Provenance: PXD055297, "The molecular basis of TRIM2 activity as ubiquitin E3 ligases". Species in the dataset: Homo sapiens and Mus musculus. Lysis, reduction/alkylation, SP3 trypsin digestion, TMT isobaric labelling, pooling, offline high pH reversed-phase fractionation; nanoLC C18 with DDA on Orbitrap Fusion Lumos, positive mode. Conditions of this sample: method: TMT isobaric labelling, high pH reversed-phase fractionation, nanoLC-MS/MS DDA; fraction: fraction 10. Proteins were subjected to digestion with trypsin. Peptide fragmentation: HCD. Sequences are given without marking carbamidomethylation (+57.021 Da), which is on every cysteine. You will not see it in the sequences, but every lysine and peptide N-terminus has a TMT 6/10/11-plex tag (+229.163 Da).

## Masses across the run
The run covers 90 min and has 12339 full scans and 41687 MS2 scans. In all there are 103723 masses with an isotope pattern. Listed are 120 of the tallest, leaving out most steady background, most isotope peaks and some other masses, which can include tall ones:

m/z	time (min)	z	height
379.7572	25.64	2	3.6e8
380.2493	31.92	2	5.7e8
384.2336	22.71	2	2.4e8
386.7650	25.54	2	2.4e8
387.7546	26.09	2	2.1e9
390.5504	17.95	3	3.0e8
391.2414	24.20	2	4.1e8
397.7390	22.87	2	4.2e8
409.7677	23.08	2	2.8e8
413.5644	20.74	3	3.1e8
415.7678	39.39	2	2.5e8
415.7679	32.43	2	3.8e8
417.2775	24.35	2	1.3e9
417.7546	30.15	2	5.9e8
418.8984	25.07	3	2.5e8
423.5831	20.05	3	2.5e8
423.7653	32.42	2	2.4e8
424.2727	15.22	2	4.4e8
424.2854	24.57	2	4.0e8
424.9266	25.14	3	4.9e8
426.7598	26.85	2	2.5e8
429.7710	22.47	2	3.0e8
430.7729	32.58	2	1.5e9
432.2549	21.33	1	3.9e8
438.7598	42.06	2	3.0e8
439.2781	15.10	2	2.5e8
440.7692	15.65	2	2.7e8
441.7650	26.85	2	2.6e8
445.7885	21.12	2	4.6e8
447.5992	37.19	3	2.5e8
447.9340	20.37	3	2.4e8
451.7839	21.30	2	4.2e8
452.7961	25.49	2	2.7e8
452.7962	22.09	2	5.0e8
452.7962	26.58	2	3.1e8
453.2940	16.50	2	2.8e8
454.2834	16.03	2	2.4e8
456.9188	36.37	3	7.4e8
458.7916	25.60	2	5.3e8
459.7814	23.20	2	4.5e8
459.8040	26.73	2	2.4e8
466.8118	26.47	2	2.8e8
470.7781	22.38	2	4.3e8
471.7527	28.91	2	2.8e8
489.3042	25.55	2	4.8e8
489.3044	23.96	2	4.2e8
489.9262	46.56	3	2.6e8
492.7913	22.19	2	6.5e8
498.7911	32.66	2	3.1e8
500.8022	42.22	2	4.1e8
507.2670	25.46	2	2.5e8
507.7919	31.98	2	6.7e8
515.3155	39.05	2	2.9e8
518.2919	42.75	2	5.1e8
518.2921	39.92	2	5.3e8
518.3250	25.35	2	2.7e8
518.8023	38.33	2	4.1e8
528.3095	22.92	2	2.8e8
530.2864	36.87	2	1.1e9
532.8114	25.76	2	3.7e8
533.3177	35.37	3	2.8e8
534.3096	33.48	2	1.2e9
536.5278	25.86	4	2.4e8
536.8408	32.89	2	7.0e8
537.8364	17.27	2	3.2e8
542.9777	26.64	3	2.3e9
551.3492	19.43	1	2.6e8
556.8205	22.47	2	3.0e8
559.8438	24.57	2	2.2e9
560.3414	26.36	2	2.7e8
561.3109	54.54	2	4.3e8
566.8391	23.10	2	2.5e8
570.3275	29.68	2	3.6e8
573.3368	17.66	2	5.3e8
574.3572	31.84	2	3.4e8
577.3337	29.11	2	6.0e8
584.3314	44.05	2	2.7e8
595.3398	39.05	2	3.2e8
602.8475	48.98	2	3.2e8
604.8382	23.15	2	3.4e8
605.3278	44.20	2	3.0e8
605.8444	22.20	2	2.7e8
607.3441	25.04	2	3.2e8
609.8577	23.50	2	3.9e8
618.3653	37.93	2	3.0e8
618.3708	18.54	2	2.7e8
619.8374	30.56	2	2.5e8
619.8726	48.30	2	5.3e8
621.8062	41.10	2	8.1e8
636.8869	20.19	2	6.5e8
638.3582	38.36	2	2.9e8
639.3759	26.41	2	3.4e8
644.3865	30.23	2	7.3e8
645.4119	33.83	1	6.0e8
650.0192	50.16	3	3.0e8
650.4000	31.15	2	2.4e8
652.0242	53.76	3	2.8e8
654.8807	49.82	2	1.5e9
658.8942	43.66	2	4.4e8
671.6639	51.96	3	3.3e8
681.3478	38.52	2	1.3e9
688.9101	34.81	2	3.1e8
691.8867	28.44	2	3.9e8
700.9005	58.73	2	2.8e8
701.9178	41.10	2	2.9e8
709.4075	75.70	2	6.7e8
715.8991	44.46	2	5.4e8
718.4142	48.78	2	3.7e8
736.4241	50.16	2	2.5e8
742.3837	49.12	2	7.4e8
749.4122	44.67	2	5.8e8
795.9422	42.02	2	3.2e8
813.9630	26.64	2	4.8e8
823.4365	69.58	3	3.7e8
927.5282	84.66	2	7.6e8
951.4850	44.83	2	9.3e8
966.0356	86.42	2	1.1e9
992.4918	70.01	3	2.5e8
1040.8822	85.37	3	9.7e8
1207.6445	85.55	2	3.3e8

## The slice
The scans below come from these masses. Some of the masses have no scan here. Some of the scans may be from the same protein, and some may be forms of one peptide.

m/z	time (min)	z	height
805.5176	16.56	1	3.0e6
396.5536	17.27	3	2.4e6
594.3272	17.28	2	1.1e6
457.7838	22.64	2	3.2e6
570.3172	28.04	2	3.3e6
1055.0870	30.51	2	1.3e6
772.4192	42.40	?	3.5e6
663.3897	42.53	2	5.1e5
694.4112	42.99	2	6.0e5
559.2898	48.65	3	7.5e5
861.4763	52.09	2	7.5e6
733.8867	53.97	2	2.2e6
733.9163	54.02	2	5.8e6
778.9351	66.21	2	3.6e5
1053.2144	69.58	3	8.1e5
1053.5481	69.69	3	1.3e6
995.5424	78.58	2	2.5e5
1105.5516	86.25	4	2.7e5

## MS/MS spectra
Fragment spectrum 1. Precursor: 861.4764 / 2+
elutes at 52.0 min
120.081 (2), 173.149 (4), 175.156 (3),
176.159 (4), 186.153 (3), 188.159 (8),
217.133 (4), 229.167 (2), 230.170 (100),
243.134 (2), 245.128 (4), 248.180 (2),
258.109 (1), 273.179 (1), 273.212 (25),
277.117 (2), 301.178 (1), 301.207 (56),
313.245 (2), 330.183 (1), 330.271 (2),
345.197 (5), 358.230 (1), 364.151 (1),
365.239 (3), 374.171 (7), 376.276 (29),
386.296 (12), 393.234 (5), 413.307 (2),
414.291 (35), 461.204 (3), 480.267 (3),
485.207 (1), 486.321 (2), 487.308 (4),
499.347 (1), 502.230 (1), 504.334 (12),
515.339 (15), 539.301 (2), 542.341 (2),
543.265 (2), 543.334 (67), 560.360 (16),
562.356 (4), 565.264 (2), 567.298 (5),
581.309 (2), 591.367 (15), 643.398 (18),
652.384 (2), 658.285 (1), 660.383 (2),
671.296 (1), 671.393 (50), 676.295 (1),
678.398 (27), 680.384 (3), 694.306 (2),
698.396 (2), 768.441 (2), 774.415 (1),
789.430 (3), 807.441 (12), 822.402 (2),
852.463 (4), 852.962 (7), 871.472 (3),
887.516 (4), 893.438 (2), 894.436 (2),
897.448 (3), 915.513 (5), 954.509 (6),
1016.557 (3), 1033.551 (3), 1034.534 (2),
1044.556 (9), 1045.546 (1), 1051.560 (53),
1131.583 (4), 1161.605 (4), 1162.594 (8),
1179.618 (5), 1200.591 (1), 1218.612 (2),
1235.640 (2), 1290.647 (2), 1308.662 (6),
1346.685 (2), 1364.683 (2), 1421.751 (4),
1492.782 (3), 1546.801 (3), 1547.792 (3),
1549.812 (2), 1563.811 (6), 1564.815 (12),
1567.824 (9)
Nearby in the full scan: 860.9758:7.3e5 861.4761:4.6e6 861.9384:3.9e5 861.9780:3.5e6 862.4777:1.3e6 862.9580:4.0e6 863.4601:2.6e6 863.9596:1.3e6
Ions assigned:
* 376.276 = y1+
* 504.334 = y2+
* 591.367 = y3+
* 678.398 = y4+
* 807.441 = y5+
* 954.509 = y6+
* 1051.560 = y7+
* 1179.618 = y8+
* 1308.662 = y9+
* 1421.751 = y10+
* 301.207 = b1+
* 414.291 = b2+
* 543.334 = b3+
* 671.393 = b4+
* 768.441 = b5+
* 915.513 = b6+
* 1044.556 = b7+
* 1131.583 = b8+
* 1218.612 = b9+
* 1346.685 = b10+
* 486.321 = y2-H2O+
* 487.308 = y2-NH3+
* 660.383 = y4-H2O+
* 789.430 = y5-H2O+
* 1033.551 = y7-H2O+
* 1034.534 = y7-NH3+
* 1161.605 = y8-H2O+
* 1162.594 = y8-NH3+
* 581.309 = y8-H2O++
* 1290.647 = y9-H2O+
* 273.212 = a1+
* 386.296 = a2+
* 515.339 = a3+
* 643.398 = a4+
* 887.516 = a6+
* 1016.557 = a7+
* 852.962 = precursor-NH3++
* 217.133 = internal PF-CO
* 243.134 = internal LE
* 245.128 = internal PF
* 258.109 = internal EQ
* 277.117 = internal FE
* 364.151 = internal FES
* 374.171 = internal PFE
* 461.204 = internal PFES
* 502.230 = internal EQPF
* 676.295 = internal PFESSQ
* 120.081 = immonium F
* 230.170 = cleaved tag
ID: ALEQPFESSQK (near certain)
Protein: Potassium channel subfamily K member 10 (Kcnk10, Q8BUW1)

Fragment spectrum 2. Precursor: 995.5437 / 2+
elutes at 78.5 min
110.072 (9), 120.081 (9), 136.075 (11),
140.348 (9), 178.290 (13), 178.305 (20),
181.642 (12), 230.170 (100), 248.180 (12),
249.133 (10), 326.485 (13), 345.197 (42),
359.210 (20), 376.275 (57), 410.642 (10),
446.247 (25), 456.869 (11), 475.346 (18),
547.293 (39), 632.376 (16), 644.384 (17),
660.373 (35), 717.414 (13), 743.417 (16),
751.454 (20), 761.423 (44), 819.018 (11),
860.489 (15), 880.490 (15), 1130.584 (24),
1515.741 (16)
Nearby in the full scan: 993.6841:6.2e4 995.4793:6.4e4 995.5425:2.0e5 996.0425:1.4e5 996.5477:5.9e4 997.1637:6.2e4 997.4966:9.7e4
Ions assigned:
* 376.275 = y1+
* 475.346 = y2+
* 751.454 = y4+
* 880.490 = y5+
* 1130.584 = y7+
* 359.210 = b1+
* 446.247 = b2+
* 547.293 = b3+
* 660.373 = b4+
* 761.423 = b5+
* 860.489 = b6+
* 1515.741 = b11+
* 743.417 = b5-H2O+
* 632.376 = a4+
* 120.081 = immonium F
* 136.075 = immonium Y
* 230.170 = cleaved tag
ID: ESTITVSYEEFVK (near certain)
Protein: ATPase family AAA domain-containing protein 5 (Atad5, Q4QY64)

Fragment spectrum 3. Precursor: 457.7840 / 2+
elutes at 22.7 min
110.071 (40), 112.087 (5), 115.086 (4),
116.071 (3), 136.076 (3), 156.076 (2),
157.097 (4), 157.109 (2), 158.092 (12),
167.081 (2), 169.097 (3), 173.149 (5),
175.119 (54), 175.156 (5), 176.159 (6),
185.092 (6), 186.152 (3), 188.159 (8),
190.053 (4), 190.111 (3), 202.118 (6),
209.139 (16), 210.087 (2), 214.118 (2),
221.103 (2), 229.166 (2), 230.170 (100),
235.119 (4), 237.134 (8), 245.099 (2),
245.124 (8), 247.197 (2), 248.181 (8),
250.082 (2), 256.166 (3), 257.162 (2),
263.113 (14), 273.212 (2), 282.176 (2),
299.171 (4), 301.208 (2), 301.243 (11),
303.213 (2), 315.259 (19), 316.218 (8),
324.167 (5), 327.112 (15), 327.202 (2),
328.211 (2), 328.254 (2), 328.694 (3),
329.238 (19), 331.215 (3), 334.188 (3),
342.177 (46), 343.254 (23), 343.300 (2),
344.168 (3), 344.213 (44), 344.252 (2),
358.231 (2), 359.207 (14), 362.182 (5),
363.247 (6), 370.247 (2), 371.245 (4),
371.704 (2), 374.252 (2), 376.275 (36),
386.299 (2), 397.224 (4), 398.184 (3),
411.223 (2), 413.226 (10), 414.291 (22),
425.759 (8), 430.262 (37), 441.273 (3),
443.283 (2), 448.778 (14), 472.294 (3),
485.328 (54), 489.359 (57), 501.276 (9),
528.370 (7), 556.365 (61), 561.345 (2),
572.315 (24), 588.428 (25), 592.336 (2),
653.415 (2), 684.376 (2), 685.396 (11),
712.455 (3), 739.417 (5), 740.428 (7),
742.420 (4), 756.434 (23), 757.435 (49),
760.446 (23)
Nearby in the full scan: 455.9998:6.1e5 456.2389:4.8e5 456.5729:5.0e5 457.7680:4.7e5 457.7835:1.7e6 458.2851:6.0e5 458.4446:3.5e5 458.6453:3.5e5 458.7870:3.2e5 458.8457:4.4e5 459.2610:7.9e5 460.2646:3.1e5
Ions assigned:
* 175.119 = y1+
* 359.207 = y3+
* 501.276 = y5+
* 572.315 = y6+
* 343.254 = b1+
* 414.291 = b2+
* 485.328 = b3+
* 556.365 = b4+
* 653.415 = b5+
* 157.109 = y1-H2O+
* 158.092 = y1-NH3+
* 245.124 = y2-NH3+
* 342.177 = y3-NH3+
* 315.259 = a1+
* 386.299 = a2+
* 528.370 = a4+
* 448.778 = precursor-H2O++
* 214.118 = internal AAA
* 112.087 = immonium R-NH3
* 230.170 = cleaved tag
ID: LAAAPSR (very likely)
Protein: A-type voltage-gated potassium channel KCND2 (Kcnd2, Q9Z0V2)

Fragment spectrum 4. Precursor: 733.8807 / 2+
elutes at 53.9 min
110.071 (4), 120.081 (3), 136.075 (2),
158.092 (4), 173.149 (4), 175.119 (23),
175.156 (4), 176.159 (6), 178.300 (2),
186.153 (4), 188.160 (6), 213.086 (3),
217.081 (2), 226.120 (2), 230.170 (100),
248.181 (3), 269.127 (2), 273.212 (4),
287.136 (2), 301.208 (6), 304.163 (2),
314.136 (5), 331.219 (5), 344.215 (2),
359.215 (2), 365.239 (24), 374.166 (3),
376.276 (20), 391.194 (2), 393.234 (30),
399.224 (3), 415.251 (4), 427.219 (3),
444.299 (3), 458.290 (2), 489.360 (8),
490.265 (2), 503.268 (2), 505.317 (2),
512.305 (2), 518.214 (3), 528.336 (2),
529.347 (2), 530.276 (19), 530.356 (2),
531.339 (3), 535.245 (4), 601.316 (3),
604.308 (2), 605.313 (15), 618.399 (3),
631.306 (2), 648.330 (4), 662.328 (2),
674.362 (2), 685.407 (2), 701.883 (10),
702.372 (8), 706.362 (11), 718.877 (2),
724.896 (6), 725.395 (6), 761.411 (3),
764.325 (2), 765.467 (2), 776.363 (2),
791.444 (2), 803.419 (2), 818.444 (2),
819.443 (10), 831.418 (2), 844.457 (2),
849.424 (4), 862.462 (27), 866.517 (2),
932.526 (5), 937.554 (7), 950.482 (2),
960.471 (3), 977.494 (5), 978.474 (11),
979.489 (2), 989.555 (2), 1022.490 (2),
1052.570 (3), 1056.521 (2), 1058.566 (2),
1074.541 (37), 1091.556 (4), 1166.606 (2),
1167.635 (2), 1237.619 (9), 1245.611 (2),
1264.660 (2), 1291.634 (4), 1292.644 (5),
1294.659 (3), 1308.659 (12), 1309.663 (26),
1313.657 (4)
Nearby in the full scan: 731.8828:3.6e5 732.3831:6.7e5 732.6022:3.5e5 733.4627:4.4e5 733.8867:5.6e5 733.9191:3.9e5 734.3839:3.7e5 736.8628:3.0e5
Ions assigned:
* 175.119 = y1+
* 304.163 = y2+
* 391.194 = y3+
* 535.245 = y5+
* 648.330 = y6+
* 761.411 = y7+
* 862.462 = y8+
* 977.494 = y9+
* 1074.541 = y10+
* 393.234 = b1+
* 605.313 = b3+
* 706.362 = b4+
* 819.443 = b5+
* 932.526 = b6+
* 989.555 = b7+
* 1292.644 = b10+
* 158.092 = y1-NH3+
* 287.136 = y2-NH3+
* 374.166 = y3-NH3+
* 518.214 = y5-NH3+
* 631.306 = y6-NH3+
* 844.457 = y8-H2O+
* 960.471 = y9-NH3+
* 1056.521 = y10-H2O+
* 1058.566 = b8-H2O+
* 365.239 = a1+
* 791.444 = a5+
* 1264.660 = a10+
* 314.136 = internal PDT
* 427.219 = internal PDTL
* 136.075 = immonium Y
* 230.170 = cleaved tag
ID: YPDTLLGSSER (very likely)
Protein: A-type voltage-gated potassium channel KCND2 (Kcnd2, Q9Z0V2)

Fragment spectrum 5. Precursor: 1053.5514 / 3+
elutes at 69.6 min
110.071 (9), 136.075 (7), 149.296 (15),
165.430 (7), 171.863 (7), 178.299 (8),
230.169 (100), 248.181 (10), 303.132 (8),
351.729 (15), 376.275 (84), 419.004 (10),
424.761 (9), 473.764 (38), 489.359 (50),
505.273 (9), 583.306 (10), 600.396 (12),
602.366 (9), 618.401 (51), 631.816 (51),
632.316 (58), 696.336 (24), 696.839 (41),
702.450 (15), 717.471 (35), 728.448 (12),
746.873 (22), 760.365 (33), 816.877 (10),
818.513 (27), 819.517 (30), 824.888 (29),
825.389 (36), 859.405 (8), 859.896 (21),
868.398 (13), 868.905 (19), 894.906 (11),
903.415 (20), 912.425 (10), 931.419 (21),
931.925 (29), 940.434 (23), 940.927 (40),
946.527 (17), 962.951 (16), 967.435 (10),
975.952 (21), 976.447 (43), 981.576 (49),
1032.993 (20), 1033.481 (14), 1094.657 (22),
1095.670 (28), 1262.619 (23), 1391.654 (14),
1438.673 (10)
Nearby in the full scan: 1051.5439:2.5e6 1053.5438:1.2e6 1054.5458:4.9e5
Ions assigned:
* 376.275 = y1+
* 489.359 = y2+
* 618.401 = y3+
* 717.471 = y4+
* 818.513 = y5+
* 981.576 = y6+
* 1094.657 = y7+
* 702.450 = b2+
* 351.729 = b2++
* 946.527 = b4+
* 473.764 = b4++
* 1262.619 = b7+
* 631.816 = b7++
* 1391.654 = b8+
* 696.336 = b8++
* 760.365 = b9++
* 824.888 = b10++
* 868.398 = b11++
* 940.434 = b13++
* 975.952 = b14++
* 600.396 = y3-H2O+
* 859.405 = b11-H2O++
* 859.896 = b11-NH3++
* 903.415 = b12-NH3++
* 931.419 = b13-H2O++
* 931.925 = b13-NH3++
* 967.435 = b14-NH3++
* 136.075 = immonium Y
* 230.169 = cleaved tag
* 632.316 = b7++ iso1
* 696.839 = b8++ iso1
* 819.517 = y5+ iso1
* 825.389 = b10++ iso1
* 868.905 = b11++ iso1
* 976.447 = b14++ iso1
ID: KDEDNSDEQESSGAIIYTVELK at M+1 (near certain)
Protein: Glutamate receptor-interacting protein 1 (Grip1, Q925T6)

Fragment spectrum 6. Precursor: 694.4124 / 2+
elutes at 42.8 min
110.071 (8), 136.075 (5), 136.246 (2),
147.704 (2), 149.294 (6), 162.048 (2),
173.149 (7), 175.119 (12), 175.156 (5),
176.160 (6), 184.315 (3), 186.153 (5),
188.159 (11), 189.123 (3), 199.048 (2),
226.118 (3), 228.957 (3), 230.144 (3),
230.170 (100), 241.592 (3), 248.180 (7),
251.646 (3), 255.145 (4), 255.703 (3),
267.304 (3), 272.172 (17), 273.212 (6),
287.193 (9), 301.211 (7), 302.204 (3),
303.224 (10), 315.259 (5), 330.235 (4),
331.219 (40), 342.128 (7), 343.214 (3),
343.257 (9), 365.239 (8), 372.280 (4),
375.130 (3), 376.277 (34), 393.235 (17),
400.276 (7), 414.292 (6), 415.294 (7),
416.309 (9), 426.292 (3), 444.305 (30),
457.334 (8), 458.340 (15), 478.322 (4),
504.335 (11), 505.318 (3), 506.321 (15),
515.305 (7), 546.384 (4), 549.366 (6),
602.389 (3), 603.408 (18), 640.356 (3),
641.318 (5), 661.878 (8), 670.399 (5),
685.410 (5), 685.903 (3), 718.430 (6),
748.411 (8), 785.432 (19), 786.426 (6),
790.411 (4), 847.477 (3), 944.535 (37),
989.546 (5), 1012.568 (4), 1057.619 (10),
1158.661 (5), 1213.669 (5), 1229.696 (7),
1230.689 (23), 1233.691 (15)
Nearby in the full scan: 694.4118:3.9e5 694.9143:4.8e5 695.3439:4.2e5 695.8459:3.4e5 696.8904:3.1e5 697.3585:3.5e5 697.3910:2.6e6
Ions assigned:
* 376.277 = y1+
* 504.335 = y2+
* 603.408 = y3+
* 718.430 = y4+
* 847.477 = y5+
* 944.535 = y6+
* 1057.619 = y7+
* 331.219 = b1+
* 444.305 = b2+
* 670.399 = b4+
* 785.432 = b5+
* 1012.568 = b7+
* 426.292 = b2-H2O+
* 303.224 = a1+
* 416.309 = a2+
* 685.410 = precursor-H2O++
* 685.903 = precursor-NH3++
* 230.170 = cleaved tag
ID: TLPEDVQK (near certain)
Protein: Potassium channel subfamily K member 10 (Kcnk10, Q8BUW1)

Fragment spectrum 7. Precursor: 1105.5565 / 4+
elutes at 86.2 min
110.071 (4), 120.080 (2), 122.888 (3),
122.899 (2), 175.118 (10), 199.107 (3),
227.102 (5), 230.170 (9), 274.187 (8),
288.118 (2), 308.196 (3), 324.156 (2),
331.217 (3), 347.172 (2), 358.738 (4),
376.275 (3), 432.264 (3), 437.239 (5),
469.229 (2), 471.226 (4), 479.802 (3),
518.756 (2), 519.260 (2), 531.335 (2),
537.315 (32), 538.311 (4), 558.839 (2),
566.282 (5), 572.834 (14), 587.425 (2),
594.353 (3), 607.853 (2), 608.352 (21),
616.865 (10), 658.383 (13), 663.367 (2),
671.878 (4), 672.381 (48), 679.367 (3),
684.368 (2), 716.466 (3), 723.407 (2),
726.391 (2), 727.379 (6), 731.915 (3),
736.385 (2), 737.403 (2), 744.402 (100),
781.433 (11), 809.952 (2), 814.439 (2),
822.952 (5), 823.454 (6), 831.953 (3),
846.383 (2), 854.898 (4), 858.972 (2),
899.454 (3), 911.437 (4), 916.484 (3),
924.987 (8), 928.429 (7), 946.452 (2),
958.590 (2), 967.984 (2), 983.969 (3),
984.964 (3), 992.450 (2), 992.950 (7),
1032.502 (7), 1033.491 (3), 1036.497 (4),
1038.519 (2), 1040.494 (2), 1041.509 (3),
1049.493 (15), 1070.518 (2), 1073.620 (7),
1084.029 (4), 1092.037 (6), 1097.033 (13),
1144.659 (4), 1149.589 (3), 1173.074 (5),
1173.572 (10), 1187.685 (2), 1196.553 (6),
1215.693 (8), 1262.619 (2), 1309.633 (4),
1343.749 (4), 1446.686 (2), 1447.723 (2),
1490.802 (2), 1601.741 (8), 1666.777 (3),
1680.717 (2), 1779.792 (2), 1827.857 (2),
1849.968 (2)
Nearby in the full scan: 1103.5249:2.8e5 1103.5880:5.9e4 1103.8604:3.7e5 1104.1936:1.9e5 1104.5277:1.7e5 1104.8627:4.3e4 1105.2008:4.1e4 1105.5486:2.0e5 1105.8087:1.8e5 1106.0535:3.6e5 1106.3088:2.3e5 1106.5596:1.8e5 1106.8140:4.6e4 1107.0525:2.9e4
Ions assigned:
* 175.118 = y1+
* 274.187 = y2+
* 744.402 = y6+
* 946.452 = y8+
* 1033.491 = y9+
* 1196.553 = y10+
* 1309.633 = y11+
* 1446.686 = y12+
* 1666.777 = y14+
* 1173.074 = y20++
* 587.425 = b1+
* 716.466 = b2+
* 358.738 = b2++
* 958.590 = b4+
* 479.802 = b4++
* 1073.620 = b5+
* 537.315 = b5++
* 1144.659 = b6+
* 572.834 = b6++
* 1215.693 = b7+
* 608.352 = b7++
* 1343.749 = b8+
* 672.381 = b8++
* 1490.802 = b9+
* 781.433 = b10++
* 831.953 = b11++
* 924.987 = b13++
* 726.391 = y6-H2O+
* 727.379 = y6-NH3+
* 663.367 = b8-H2O++
* 737.403 = b9-NH3++
* 822.952 = b11-H2O++
* 916.484 = b13-NH3++
* 199.107 = internal PE-CO
* 227.102 = internal PE
* 288.118 = internal TAD
* 308.196 = internal PPL
* 324.156 = internal PEP
* 347.172 = internal AQF
* 437.239 = internal EPPL
* 469.229 = internal PLEE
* 566.282 = internal PPLEE
* 679.367 = internal PPLEEL
* 110.071 = immonium H
* 120.080 = immonium F
* 230.170 = cleaved tag
* 823.454 = b11-H2O++ iso1
* 1173.572 = y20++ iso1
ID: KEIEDAAQFATADPEPPLEELGYHIYSSDPPFEVR (near certain)
Protein: Pyruvate dehydrogenase E1 component subunit alpha, somatic form, mitochondrial (Pdha1, P35486)

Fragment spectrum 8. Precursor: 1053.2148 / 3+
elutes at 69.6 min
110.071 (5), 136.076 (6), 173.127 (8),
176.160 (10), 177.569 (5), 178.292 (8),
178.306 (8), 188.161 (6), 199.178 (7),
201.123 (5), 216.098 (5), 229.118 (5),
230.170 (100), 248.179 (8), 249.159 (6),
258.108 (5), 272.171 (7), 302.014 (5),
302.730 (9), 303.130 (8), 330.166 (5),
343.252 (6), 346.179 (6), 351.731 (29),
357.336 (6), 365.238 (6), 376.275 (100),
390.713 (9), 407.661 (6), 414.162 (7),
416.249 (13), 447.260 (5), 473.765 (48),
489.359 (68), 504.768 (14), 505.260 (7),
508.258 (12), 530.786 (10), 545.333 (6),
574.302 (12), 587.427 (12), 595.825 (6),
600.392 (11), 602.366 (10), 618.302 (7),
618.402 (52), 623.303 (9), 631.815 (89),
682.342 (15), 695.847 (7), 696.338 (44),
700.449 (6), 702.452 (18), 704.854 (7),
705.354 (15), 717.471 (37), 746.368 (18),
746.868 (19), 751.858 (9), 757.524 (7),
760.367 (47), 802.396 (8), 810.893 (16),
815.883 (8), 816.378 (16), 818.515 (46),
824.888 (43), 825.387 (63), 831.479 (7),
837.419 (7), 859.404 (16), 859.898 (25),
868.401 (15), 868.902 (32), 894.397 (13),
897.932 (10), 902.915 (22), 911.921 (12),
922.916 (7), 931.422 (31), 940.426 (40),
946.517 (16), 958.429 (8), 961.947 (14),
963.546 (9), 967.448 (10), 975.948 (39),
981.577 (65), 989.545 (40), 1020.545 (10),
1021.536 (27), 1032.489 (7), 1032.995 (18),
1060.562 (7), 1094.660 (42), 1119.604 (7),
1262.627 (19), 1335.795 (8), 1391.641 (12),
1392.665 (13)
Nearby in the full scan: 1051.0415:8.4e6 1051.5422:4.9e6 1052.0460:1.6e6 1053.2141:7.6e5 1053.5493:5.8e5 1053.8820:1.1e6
Ions assigned:
* 376.275 = y1+
* 489.359 = y2+
* 618.402 = y3+
* 717.471 = y4+
* 818.515 = y5+
* 981.577 = y6+
* 1094.660 = y7+
* 1335.795 = y10+
* 587.427 = b1+
* 702.452 = b2+
* 351.731 = b2++
* 416.249 = b3++
* 946.517 = b4+
* 473.765 = b4++
* 1060.562 = b5+
* 530.786 = b5++
* 574.302 = b6++
* 1262.627 = b7+
* 631.815 = b7++
* 696.338 = b8++
* 760.367 = b9++
* 824.888 = b10++
* 868.401 = b11++
* 911.921 = b12++
* 940.426 = b13++
* 975.948 = b14++
* 1032.489 = b15++
* 600.392 = y3-H2O+
* 700.449 = y4-NH3+
* 623.303 = b7-NH3++
* 751.858 = b9-NH3++
* 815.883 = b10-H2O++
* 816.378 = b10-NH3++
* 859.404 = b11-H2O++
* 859.898 = b11-NH3++
* 902.915 = b12-H2O++
* 931.422 = b13-H2O++
* 173.127 = internal TV-CO
* 201.123 = internal TV
* 216.098 = internal SGA
* 229.118 = internal VE
* 258.108 = internal EQ
* 303.130 = internal SSGA
* 330.166 = internal TVE
* 136.076 = immonium Y
* 230.170 = cleaved tag
* 825.387 = b10++ iso1
ID: KDEDNSDEQESSGAIIYTVELK (near certain)
Protein: Glutamate receptor-interacting protein 1 (Grip1, Q925T6)

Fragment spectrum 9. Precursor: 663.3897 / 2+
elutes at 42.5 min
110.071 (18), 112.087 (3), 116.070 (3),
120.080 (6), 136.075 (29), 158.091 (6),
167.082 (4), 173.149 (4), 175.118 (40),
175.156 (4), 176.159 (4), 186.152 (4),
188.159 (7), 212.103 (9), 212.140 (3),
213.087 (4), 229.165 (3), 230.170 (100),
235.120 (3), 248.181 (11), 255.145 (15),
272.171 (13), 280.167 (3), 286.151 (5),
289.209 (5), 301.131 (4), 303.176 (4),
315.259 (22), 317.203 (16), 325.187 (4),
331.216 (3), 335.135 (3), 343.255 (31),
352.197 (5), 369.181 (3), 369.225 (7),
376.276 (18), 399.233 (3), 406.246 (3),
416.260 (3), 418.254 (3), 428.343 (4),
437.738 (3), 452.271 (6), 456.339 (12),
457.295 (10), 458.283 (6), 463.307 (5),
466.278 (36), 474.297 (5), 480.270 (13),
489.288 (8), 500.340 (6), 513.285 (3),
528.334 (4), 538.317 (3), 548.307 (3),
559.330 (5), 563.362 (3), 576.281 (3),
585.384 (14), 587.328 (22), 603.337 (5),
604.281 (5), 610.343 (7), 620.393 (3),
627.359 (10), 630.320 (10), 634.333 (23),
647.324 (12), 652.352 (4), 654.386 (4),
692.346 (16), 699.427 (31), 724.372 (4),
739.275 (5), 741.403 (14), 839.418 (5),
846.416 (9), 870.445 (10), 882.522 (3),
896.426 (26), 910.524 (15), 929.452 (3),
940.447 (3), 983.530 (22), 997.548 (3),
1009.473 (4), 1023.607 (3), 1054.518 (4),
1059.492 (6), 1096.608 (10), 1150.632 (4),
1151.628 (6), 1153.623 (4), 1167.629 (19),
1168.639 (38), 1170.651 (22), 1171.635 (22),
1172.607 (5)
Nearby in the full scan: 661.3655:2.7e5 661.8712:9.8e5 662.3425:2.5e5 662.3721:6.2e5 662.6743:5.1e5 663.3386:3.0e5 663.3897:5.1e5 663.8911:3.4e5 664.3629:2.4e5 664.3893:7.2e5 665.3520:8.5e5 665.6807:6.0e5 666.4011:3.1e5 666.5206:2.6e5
Ions assigned:
* 175.118 = y1+
* 303.176 = y2+
* 416.260 = y3+
* 627.359 = y5+
* 741.403 = y6+
* 870.445 = y7+
* 983.530 = y8+
* 343.255 = b1+
* 456.339 = b2+
* 585.384 = b3+
* 699.427 = b4+
* 910.524 = b6+
* 1023.607 = b7+
* 158.091 = y1-NH3+
* 286.151 = y2-NH3+
* 399.233 = y3-NH3+
* 513.285 = y4-NH3+
* 724.372 = y6-NH3+
* 315.259 = a1+
* 428.343 = a2+
* 882.522 = a6+
* 654.386 = precursor-H2O++
* 325.187 = internal PNI
* 112.087 = immonium R-NH3
* 230.170 = cleaved tag
ID: IIENPNIQR (near certain)
Protein: ATPase family AAA domain-containing protein 5 (Atad5, Q4QY64)

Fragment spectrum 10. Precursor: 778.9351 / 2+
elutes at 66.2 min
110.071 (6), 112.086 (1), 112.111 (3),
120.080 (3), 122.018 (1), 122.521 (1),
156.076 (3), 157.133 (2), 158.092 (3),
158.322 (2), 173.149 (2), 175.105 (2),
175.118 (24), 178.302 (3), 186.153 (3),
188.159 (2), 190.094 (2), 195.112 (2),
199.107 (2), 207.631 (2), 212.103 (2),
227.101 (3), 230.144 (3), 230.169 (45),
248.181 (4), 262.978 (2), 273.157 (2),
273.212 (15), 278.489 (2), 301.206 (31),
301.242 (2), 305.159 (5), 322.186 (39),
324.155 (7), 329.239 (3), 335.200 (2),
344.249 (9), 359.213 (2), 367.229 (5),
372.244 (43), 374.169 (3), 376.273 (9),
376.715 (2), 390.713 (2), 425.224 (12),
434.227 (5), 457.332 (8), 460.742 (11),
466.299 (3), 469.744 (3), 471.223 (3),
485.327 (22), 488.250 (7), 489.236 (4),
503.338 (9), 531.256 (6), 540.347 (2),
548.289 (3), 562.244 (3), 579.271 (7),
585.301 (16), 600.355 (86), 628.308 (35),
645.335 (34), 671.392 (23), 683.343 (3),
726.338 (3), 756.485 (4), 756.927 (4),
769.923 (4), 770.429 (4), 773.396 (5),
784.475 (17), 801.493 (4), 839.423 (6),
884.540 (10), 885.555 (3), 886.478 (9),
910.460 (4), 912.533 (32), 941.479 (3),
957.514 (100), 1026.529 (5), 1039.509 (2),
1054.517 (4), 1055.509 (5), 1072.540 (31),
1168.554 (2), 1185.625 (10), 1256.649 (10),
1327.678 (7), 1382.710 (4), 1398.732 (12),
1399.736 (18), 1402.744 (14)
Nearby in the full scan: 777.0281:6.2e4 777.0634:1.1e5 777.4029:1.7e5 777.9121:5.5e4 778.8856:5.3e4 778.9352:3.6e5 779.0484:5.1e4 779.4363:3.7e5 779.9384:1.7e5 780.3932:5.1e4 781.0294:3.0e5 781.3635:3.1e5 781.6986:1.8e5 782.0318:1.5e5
Ions assigned:
* 175.118 = y1+
* 322.186 = y2+
* 645.335 = y5+
* 773.396 = y6+
* 886.478 = y7+
* 957.514 = y8+
* 1072.540 = y9+
* 1185.625 = y10+
* 301.206 = b1+
* 372.244 = b2+
* 485.327 = b3+
* 600.355 = b4+
* 671.392 = b5+
* 784.475 = b6+
* 912.533 = b7+
* 158.092 = y1-NH3+
* 305.159 = y2-NH3+
* 531.256 = y4-NH3+
* 628.308 = y5-NH3+
* 1055.509 = y9-NH3+
* 273.212 = a1+
* 344.249 = a2+
* 457.332 = a3+
* 756.485 = a6+
* 884.540 = a7+
* 769.923 = precursor-H2O++
* 195.112 = internal PP
* 199.107 = internal PE-CO
* 227.101 = internal PE
* 324.155 = internal PPE
* 374.169 = internal PEF
* 471.223 = internal PPEF
* 112.086 = immonium R-NH3
* 120.080 = immonium F
* 230.169 = cleaved tag
* 770.429 = precursor-H2O++ iso1
ID: AALN(deam)ALQPPEFR (near certain)
Protein: Vacuolar ATPase assembly integral membrane protein Vma21 (Vma21, Q78T54)

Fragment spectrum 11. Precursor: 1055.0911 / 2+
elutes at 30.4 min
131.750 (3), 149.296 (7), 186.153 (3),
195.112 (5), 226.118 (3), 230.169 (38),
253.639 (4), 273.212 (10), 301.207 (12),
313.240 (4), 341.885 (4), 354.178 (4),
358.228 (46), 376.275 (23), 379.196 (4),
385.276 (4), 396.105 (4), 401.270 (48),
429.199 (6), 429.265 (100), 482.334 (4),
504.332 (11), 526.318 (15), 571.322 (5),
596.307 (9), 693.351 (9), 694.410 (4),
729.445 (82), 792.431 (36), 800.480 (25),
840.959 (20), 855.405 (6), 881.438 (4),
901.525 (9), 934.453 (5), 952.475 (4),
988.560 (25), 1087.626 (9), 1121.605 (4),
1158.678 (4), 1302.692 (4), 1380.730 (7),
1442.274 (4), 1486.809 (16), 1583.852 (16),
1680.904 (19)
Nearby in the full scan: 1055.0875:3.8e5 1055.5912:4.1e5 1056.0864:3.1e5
Ions assigned:
* 376.275 = y1+
* 504.332 = y2+
* 729.445 = y4+
* 800.480 = y5+
* 901.525 = y6+
* 988.560 = y7+
* 1087.626 = y8+
* 1486.809 = y13+
* 1583.852 = y14+
* 792.431 = y14++
* 1680.904 = y15+
* 840.959 = y15++
* 301.207 = b1+
* 358.228 = b2+
* 429.265 = b3+
* 526.318 = b4+
* 1121.605 = b11+
* 1380.730 = b14+
* 571.322 = y9-NH3++
* 273.212 = a1+
* 401.270 = a3+
* 195.112 = internal PP
* 226.118 = internal PQ
* 354.178 = internal PQQ
* 379.196 = internal PPPS
* 230.169 = cleaved tag
ID: AGAPPPSGSAVSTAPQQK (near certain)
Protein: SRSF protein kinase 2 (Srpk2, O54781)

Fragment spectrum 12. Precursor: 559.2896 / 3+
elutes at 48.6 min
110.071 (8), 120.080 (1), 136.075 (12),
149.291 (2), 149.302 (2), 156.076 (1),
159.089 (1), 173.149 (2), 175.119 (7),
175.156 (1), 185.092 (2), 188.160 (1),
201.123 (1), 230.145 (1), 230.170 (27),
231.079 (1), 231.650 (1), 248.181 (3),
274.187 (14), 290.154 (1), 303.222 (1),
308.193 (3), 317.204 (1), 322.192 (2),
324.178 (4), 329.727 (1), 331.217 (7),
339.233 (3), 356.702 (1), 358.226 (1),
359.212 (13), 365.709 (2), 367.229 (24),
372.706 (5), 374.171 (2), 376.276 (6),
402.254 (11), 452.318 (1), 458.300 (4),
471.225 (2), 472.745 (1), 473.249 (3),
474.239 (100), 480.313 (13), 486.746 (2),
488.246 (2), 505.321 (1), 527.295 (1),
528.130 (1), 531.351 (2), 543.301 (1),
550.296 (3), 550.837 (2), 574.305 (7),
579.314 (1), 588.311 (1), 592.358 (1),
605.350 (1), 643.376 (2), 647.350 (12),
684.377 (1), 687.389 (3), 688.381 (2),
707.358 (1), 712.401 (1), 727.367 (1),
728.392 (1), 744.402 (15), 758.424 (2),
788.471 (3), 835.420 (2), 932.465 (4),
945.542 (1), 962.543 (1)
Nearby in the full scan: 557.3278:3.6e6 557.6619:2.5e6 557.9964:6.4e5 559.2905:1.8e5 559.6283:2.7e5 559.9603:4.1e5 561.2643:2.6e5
Relative to scan 7, the neutral mass is about 2743.35 Da lighter. The peaks in common include that scan's y1+, y2+ and y6+.
Ions assigned:
* 175.119 = y1+
* 274.187 = y2+
* 550.296 = y4+
* 647.350 = y5+
* 324.178 = y5++
* 744.402 = y6+
* 372.706 = y6++
* 367.229 = b1+
* 480.313 = b2+
* 643.376 = b3+
* 322.192 = b3++
* 365.709 = b4++
* 932.465 = b6+
* 712.401 = b4-H2O+
* 356.702 = b4-H2O++
* 339.233 = a1+
* 452.318 = a2+
* 374.171 = internal PFE
* 471.225 = internal PPFE
* 110.071 = immonium H
* 120.080 = immonium F
* 136.075 = immonium Y
* 230.170 = cleaved tag
ID: HIYSSDPPFEVR (near certain)
Protein: Pyruvate dehydrogenase E1 component subunit alpha, somatic form, mitochondrial (Pdha1, P35486)

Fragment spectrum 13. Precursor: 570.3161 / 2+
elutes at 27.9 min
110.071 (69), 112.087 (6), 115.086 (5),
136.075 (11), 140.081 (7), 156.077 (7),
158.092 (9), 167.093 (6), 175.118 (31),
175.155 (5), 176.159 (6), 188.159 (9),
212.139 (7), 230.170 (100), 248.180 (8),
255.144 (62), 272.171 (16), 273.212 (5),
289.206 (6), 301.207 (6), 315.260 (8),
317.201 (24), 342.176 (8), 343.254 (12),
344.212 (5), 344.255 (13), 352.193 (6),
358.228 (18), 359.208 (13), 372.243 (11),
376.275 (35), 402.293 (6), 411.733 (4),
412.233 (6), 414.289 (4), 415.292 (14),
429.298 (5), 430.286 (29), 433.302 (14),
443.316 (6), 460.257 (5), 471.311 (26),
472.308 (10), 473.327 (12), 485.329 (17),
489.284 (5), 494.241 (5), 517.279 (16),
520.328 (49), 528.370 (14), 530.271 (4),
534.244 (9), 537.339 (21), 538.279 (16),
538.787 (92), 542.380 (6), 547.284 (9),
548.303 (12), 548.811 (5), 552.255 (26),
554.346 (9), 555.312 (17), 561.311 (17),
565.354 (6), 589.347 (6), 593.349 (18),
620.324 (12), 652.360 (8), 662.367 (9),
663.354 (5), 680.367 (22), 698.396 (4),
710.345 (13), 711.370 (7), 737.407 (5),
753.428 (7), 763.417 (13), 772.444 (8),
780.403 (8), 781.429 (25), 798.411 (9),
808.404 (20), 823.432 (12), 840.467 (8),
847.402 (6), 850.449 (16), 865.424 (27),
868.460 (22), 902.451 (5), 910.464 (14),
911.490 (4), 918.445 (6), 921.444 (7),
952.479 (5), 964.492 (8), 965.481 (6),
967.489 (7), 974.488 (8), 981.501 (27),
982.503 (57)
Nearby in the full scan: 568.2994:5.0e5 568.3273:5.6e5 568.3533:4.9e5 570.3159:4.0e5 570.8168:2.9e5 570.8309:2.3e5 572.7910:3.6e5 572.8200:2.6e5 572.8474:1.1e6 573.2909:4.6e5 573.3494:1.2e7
Ions assigned:
* 175.118 = y1+
* 272.171 = y2+
* 547.284 = y5+
* 710.345 = y6+
* 823.432 = y7+
* 317.201 = b1+
* 430.286 = b2+
* 593.349 = b3+
* 781.429 = b5+
* 868.460 = b6+
* 158.092 = y1-NH3+
* 255.144 = y2-NH3+
* 342.176 = y3-NH3+
* 662.367 = b4-H2O+
* 763.417 = b5-H2O+
* 850.449 = b6-H2O+
* 289.206 = a1+
* 402.293 = a2+
* 565.354 = a3+
* 753.428 = a5+
* 840.467 = a6+
* 561.311 = precursor-H2O++
* 112.087 = immonium R-NH3
* 136.075 = immonium Y
* 230.170 = cleaved tag
ID: SLYSTSPR (near certain)
Protein: Glutamate receptor-interacting protein 1 (Grip1, Q925T6)

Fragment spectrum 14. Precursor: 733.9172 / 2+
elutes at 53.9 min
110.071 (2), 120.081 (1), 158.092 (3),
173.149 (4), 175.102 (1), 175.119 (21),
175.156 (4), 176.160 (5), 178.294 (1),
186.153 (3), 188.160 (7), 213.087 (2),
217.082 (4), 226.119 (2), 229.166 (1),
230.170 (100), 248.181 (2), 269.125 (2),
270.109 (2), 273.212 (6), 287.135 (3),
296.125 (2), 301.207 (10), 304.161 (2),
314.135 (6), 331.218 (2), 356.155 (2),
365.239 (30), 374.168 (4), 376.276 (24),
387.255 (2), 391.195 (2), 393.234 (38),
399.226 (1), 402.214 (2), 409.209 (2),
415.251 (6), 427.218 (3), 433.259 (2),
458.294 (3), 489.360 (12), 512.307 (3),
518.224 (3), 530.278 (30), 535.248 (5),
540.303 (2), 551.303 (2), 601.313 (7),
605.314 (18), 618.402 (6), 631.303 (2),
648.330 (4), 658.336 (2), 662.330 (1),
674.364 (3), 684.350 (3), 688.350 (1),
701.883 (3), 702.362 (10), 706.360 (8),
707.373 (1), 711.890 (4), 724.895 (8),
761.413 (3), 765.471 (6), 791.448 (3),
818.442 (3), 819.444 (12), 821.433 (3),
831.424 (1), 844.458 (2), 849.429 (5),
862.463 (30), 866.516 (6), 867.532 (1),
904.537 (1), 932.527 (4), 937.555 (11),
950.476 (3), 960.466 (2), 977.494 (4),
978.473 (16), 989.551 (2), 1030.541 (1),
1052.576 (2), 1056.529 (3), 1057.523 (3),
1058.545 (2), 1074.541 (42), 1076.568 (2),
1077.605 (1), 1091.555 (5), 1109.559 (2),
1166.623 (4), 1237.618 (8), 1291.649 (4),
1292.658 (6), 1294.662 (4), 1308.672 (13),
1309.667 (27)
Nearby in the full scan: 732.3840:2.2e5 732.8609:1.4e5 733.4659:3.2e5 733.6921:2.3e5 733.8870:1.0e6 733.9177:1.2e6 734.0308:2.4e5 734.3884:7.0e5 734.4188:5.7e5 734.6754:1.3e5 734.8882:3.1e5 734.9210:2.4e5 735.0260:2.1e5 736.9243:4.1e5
Ions assigned:
* 376.276 = y1+
* 489.360 = y2+
* 618.402 = y3+
* 765.471 = y4+
* 866.516 = y5+
* 937.555 = y6+
* 1052.576 = y7+
* 1166.623 = y8+
* 301.207 = b1+
* 415.251 = b2+
* 530.278 = b3+
* 601.313 = b4+
* 702.362 = b5+
* 849.429 = b6+
* 978.473 = b7+
* 1091.555 = b8+
* 684.350 = b5-H2O+
* 831.424 = b6-H2O+
* 960.466 = b7-H2O+
* 273.212 = a1+
* 387.255 = a2+
* 674.364 = a5+
* 821.433 = a6+
* 950.476 = a7+
* 120.081 = immonium F
* 230.170 = cleaved tag
ID: ANDATFEIK (near certain)
Protein: Pyruvate dehydrogenase E1 component subunit alpha, somatic form, mitochondrial (Pdha1, P35486)

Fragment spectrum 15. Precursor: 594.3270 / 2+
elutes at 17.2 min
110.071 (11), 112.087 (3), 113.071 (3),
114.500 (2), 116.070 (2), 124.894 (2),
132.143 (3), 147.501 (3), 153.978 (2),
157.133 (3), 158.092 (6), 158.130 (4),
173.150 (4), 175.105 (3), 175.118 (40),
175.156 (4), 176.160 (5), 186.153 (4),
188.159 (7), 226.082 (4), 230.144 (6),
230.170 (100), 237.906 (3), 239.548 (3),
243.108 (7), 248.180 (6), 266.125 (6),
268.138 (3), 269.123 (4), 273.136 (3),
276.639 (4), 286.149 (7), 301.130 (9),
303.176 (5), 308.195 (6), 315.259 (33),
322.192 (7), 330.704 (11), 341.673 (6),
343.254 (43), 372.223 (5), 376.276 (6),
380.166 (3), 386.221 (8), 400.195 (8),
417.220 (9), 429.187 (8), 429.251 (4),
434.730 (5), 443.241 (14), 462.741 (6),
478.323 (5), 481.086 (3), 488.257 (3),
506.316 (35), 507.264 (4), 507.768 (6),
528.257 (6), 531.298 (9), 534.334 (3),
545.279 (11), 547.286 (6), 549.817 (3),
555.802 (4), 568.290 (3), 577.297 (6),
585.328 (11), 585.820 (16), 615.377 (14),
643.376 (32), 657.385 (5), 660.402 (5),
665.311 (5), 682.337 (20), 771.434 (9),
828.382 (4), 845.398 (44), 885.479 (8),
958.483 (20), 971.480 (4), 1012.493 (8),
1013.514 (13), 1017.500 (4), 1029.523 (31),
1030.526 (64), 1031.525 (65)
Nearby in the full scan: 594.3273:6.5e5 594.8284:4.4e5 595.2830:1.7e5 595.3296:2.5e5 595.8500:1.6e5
Ions assigned:
* 175.118 = y1+
* 303.176 = y2+
* 417.220 = y3+
* 545.279 = y4+
* 682.337 = y5+
* 341.673 = y5++
* 845.398 = y6+
* 343.254 = b1+
* 506.316 = b2+
* 643.376 = b3+
* 771.434 = b4+
* 386.221 = b4++
* 885.479 = b5+
* 443.241 = b5++
* 507.264 = b6++
* 158.092 = y1-NH3+
* 286.149 = y2-NH3+
* 400.195 = y3-NH3+
* 528.257 = y4-NH3+
* 665.311 = y5-NH3+
* 828.382 = y6-NH3+
* 434.730 = b5-NH3++
* 315.259 = a1+
* 478.323 = a2+
* 615.377 = a3+
* 585.328 = precursor-H2O++
* 585.820 = precursor-NH3++
* 243.108 = internal QN
* 266.125 = internal HQ
* 273.136 = internal YH-CO
* 301.130 = internal YH
* 380.166 = internal HQN
* 429.187 = internal YHQ
* 110.071 = immonium H
* 112.087 = immonium R-NH3
* 230.170 = cleaved tag
ID: IYHQNQR (near certain)
Protein: A-type voltage-gated potassium channel KCND2 (Kcnd2, Q9Z0V2) (or a close relative)

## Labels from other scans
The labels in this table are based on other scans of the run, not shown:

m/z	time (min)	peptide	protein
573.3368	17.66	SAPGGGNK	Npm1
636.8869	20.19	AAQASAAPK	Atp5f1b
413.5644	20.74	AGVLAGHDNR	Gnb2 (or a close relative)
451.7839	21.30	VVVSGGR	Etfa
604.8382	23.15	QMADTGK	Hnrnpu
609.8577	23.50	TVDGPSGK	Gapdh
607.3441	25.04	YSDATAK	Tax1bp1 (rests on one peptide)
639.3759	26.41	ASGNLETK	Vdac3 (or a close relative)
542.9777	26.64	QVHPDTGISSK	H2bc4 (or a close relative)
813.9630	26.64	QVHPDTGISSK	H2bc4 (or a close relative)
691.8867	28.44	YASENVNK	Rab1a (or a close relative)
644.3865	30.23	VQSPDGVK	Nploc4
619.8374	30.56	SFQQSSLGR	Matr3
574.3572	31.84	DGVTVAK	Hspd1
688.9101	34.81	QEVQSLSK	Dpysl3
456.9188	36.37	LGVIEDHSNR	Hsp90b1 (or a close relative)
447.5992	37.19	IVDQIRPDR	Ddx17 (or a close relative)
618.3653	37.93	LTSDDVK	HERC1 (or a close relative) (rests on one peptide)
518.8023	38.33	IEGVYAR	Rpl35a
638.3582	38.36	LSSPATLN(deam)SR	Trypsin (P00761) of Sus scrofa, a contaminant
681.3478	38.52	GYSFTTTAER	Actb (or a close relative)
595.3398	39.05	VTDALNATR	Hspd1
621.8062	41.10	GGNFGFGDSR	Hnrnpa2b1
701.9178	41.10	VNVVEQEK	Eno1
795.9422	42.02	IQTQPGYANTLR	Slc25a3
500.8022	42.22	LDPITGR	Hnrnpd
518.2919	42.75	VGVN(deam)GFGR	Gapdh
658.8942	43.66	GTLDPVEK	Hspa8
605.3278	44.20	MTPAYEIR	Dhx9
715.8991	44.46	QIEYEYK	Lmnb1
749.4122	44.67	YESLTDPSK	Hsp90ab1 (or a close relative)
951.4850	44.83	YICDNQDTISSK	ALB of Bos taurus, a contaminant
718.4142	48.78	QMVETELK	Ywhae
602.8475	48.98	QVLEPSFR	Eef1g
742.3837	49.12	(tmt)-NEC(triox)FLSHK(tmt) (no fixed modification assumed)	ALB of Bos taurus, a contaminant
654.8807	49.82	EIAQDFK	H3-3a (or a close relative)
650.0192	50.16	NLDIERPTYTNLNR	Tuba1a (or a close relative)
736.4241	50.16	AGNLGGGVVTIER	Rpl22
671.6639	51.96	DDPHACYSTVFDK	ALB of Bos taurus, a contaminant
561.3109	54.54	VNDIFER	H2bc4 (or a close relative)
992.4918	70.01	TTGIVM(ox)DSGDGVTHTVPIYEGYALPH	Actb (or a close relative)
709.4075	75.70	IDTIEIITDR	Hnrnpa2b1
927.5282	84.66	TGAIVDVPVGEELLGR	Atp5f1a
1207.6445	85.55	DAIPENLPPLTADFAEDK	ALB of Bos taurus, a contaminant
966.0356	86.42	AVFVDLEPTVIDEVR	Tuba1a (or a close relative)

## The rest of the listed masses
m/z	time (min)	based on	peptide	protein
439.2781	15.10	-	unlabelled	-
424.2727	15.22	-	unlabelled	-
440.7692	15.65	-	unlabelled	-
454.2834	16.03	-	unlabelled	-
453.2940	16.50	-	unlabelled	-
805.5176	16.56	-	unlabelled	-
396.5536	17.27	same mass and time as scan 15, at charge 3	IYHQNQR	Kcnd2 (or a close relative)
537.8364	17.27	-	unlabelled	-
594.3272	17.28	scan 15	IYHQNQR	Kcnd2 (or a close relative)
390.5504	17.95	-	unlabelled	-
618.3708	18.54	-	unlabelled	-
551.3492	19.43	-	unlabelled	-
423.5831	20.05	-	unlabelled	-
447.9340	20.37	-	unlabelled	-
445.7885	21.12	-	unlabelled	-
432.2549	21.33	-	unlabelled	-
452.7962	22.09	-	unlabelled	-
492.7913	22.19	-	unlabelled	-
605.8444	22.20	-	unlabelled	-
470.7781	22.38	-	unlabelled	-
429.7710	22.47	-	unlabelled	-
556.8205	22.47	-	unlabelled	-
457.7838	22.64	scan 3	LAAAPSR	Kcnd2
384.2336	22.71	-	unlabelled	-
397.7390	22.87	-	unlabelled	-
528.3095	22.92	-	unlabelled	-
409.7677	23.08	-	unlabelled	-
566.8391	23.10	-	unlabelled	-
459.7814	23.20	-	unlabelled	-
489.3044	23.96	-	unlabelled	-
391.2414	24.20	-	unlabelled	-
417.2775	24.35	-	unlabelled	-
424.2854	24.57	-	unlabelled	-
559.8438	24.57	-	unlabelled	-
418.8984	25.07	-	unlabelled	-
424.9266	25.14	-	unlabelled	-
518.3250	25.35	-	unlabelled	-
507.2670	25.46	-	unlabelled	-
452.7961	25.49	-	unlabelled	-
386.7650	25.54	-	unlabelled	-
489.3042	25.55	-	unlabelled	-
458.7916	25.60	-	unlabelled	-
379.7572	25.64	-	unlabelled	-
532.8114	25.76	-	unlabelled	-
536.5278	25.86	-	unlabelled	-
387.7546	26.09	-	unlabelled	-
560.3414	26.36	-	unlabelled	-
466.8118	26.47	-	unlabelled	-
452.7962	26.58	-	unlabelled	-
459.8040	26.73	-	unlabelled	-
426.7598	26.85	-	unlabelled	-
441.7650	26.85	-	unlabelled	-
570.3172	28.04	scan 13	SLYSTSPR	Grip1
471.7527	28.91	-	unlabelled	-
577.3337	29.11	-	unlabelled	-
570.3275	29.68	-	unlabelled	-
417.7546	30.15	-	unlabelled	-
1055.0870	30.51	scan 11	AGAPPPSGSAVSTAPQQK	Srpk2
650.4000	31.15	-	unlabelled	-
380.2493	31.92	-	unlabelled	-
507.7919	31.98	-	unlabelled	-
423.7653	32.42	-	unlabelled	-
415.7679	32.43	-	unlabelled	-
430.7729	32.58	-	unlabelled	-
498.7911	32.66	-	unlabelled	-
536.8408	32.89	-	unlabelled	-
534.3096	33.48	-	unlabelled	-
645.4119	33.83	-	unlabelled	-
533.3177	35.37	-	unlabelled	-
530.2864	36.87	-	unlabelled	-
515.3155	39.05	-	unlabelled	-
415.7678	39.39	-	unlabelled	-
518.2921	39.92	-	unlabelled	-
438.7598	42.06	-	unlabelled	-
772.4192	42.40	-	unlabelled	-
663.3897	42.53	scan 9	IIENPNIQR	Atad5
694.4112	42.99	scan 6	TLPEDVQK	Kcnk10
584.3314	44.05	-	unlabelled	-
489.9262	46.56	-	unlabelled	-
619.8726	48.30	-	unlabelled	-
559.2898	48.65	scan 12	HIYSSDPPFEVR	Pdha1
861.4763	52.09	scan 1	ALEQPFESSQK	Kcnk10
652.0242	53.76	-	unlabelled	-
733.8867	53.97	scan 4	YPDTLLGSSER	Kcnd2
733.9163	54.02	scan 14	ANDATFEIK	Pdha1
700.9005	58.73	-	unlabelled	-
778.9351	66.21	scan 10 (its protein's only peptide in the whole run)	AALN(deam)ALQPPEFR	Vma21 (rests on one peptide)
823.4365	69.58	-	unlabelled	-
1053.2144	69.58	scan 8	KDEDNSDEQESSGAIIYTVELK	Grip1
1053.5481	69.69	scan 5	KDEDNSDEQESSGAIIYTVELK at M+1	Grip1
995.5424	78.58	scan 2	ESTITVSYEEFVK	Atad5
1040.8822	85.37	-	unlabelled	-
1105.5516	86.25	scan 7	KEIEDAAQFATADPEPPLEELGYHIYSSDPPFEVR	Pdha1

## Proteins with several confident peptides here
- Scans 1 and 6: 2 peptides of Potassium channel subfamily K member 10 (Kcnk10, Q8BUW1). These scans cover residues 89-99 and 461-468 of its 535 residues.
- Scans 2 and 9: 2 peptides of ATPase family AAA domain-containing protein 5 (Atad5, Q4QY64). These scans cover residues 257-269 and 441-449 of its 1826 residues.
- Scans 3, 4 and 15: 3 peptides of A-type voltage-gated potassium channel KCND2 (Kcnd2, Q9Z0V2). These scans cover residues 62-72, 248-254 and 412-418 of its 630 residues. 1 of the peptides could also come from a close relative.
- Scans 5, 8 and 13: 2 peptides of Glutamate receptor-interacting protein 1 (Grip1, Q925T6). These scans cover residues 427-434 and 655-676 of its 1127 residues.
- Scans 7, 12 and 14: 3 peptides of Pyruvate dehydrogenase E1 component subunit alpha, somatic form, mitochondrial (Pdha1, P35486). These scans cover residues 31-39 and 344-378 of its 390 residues.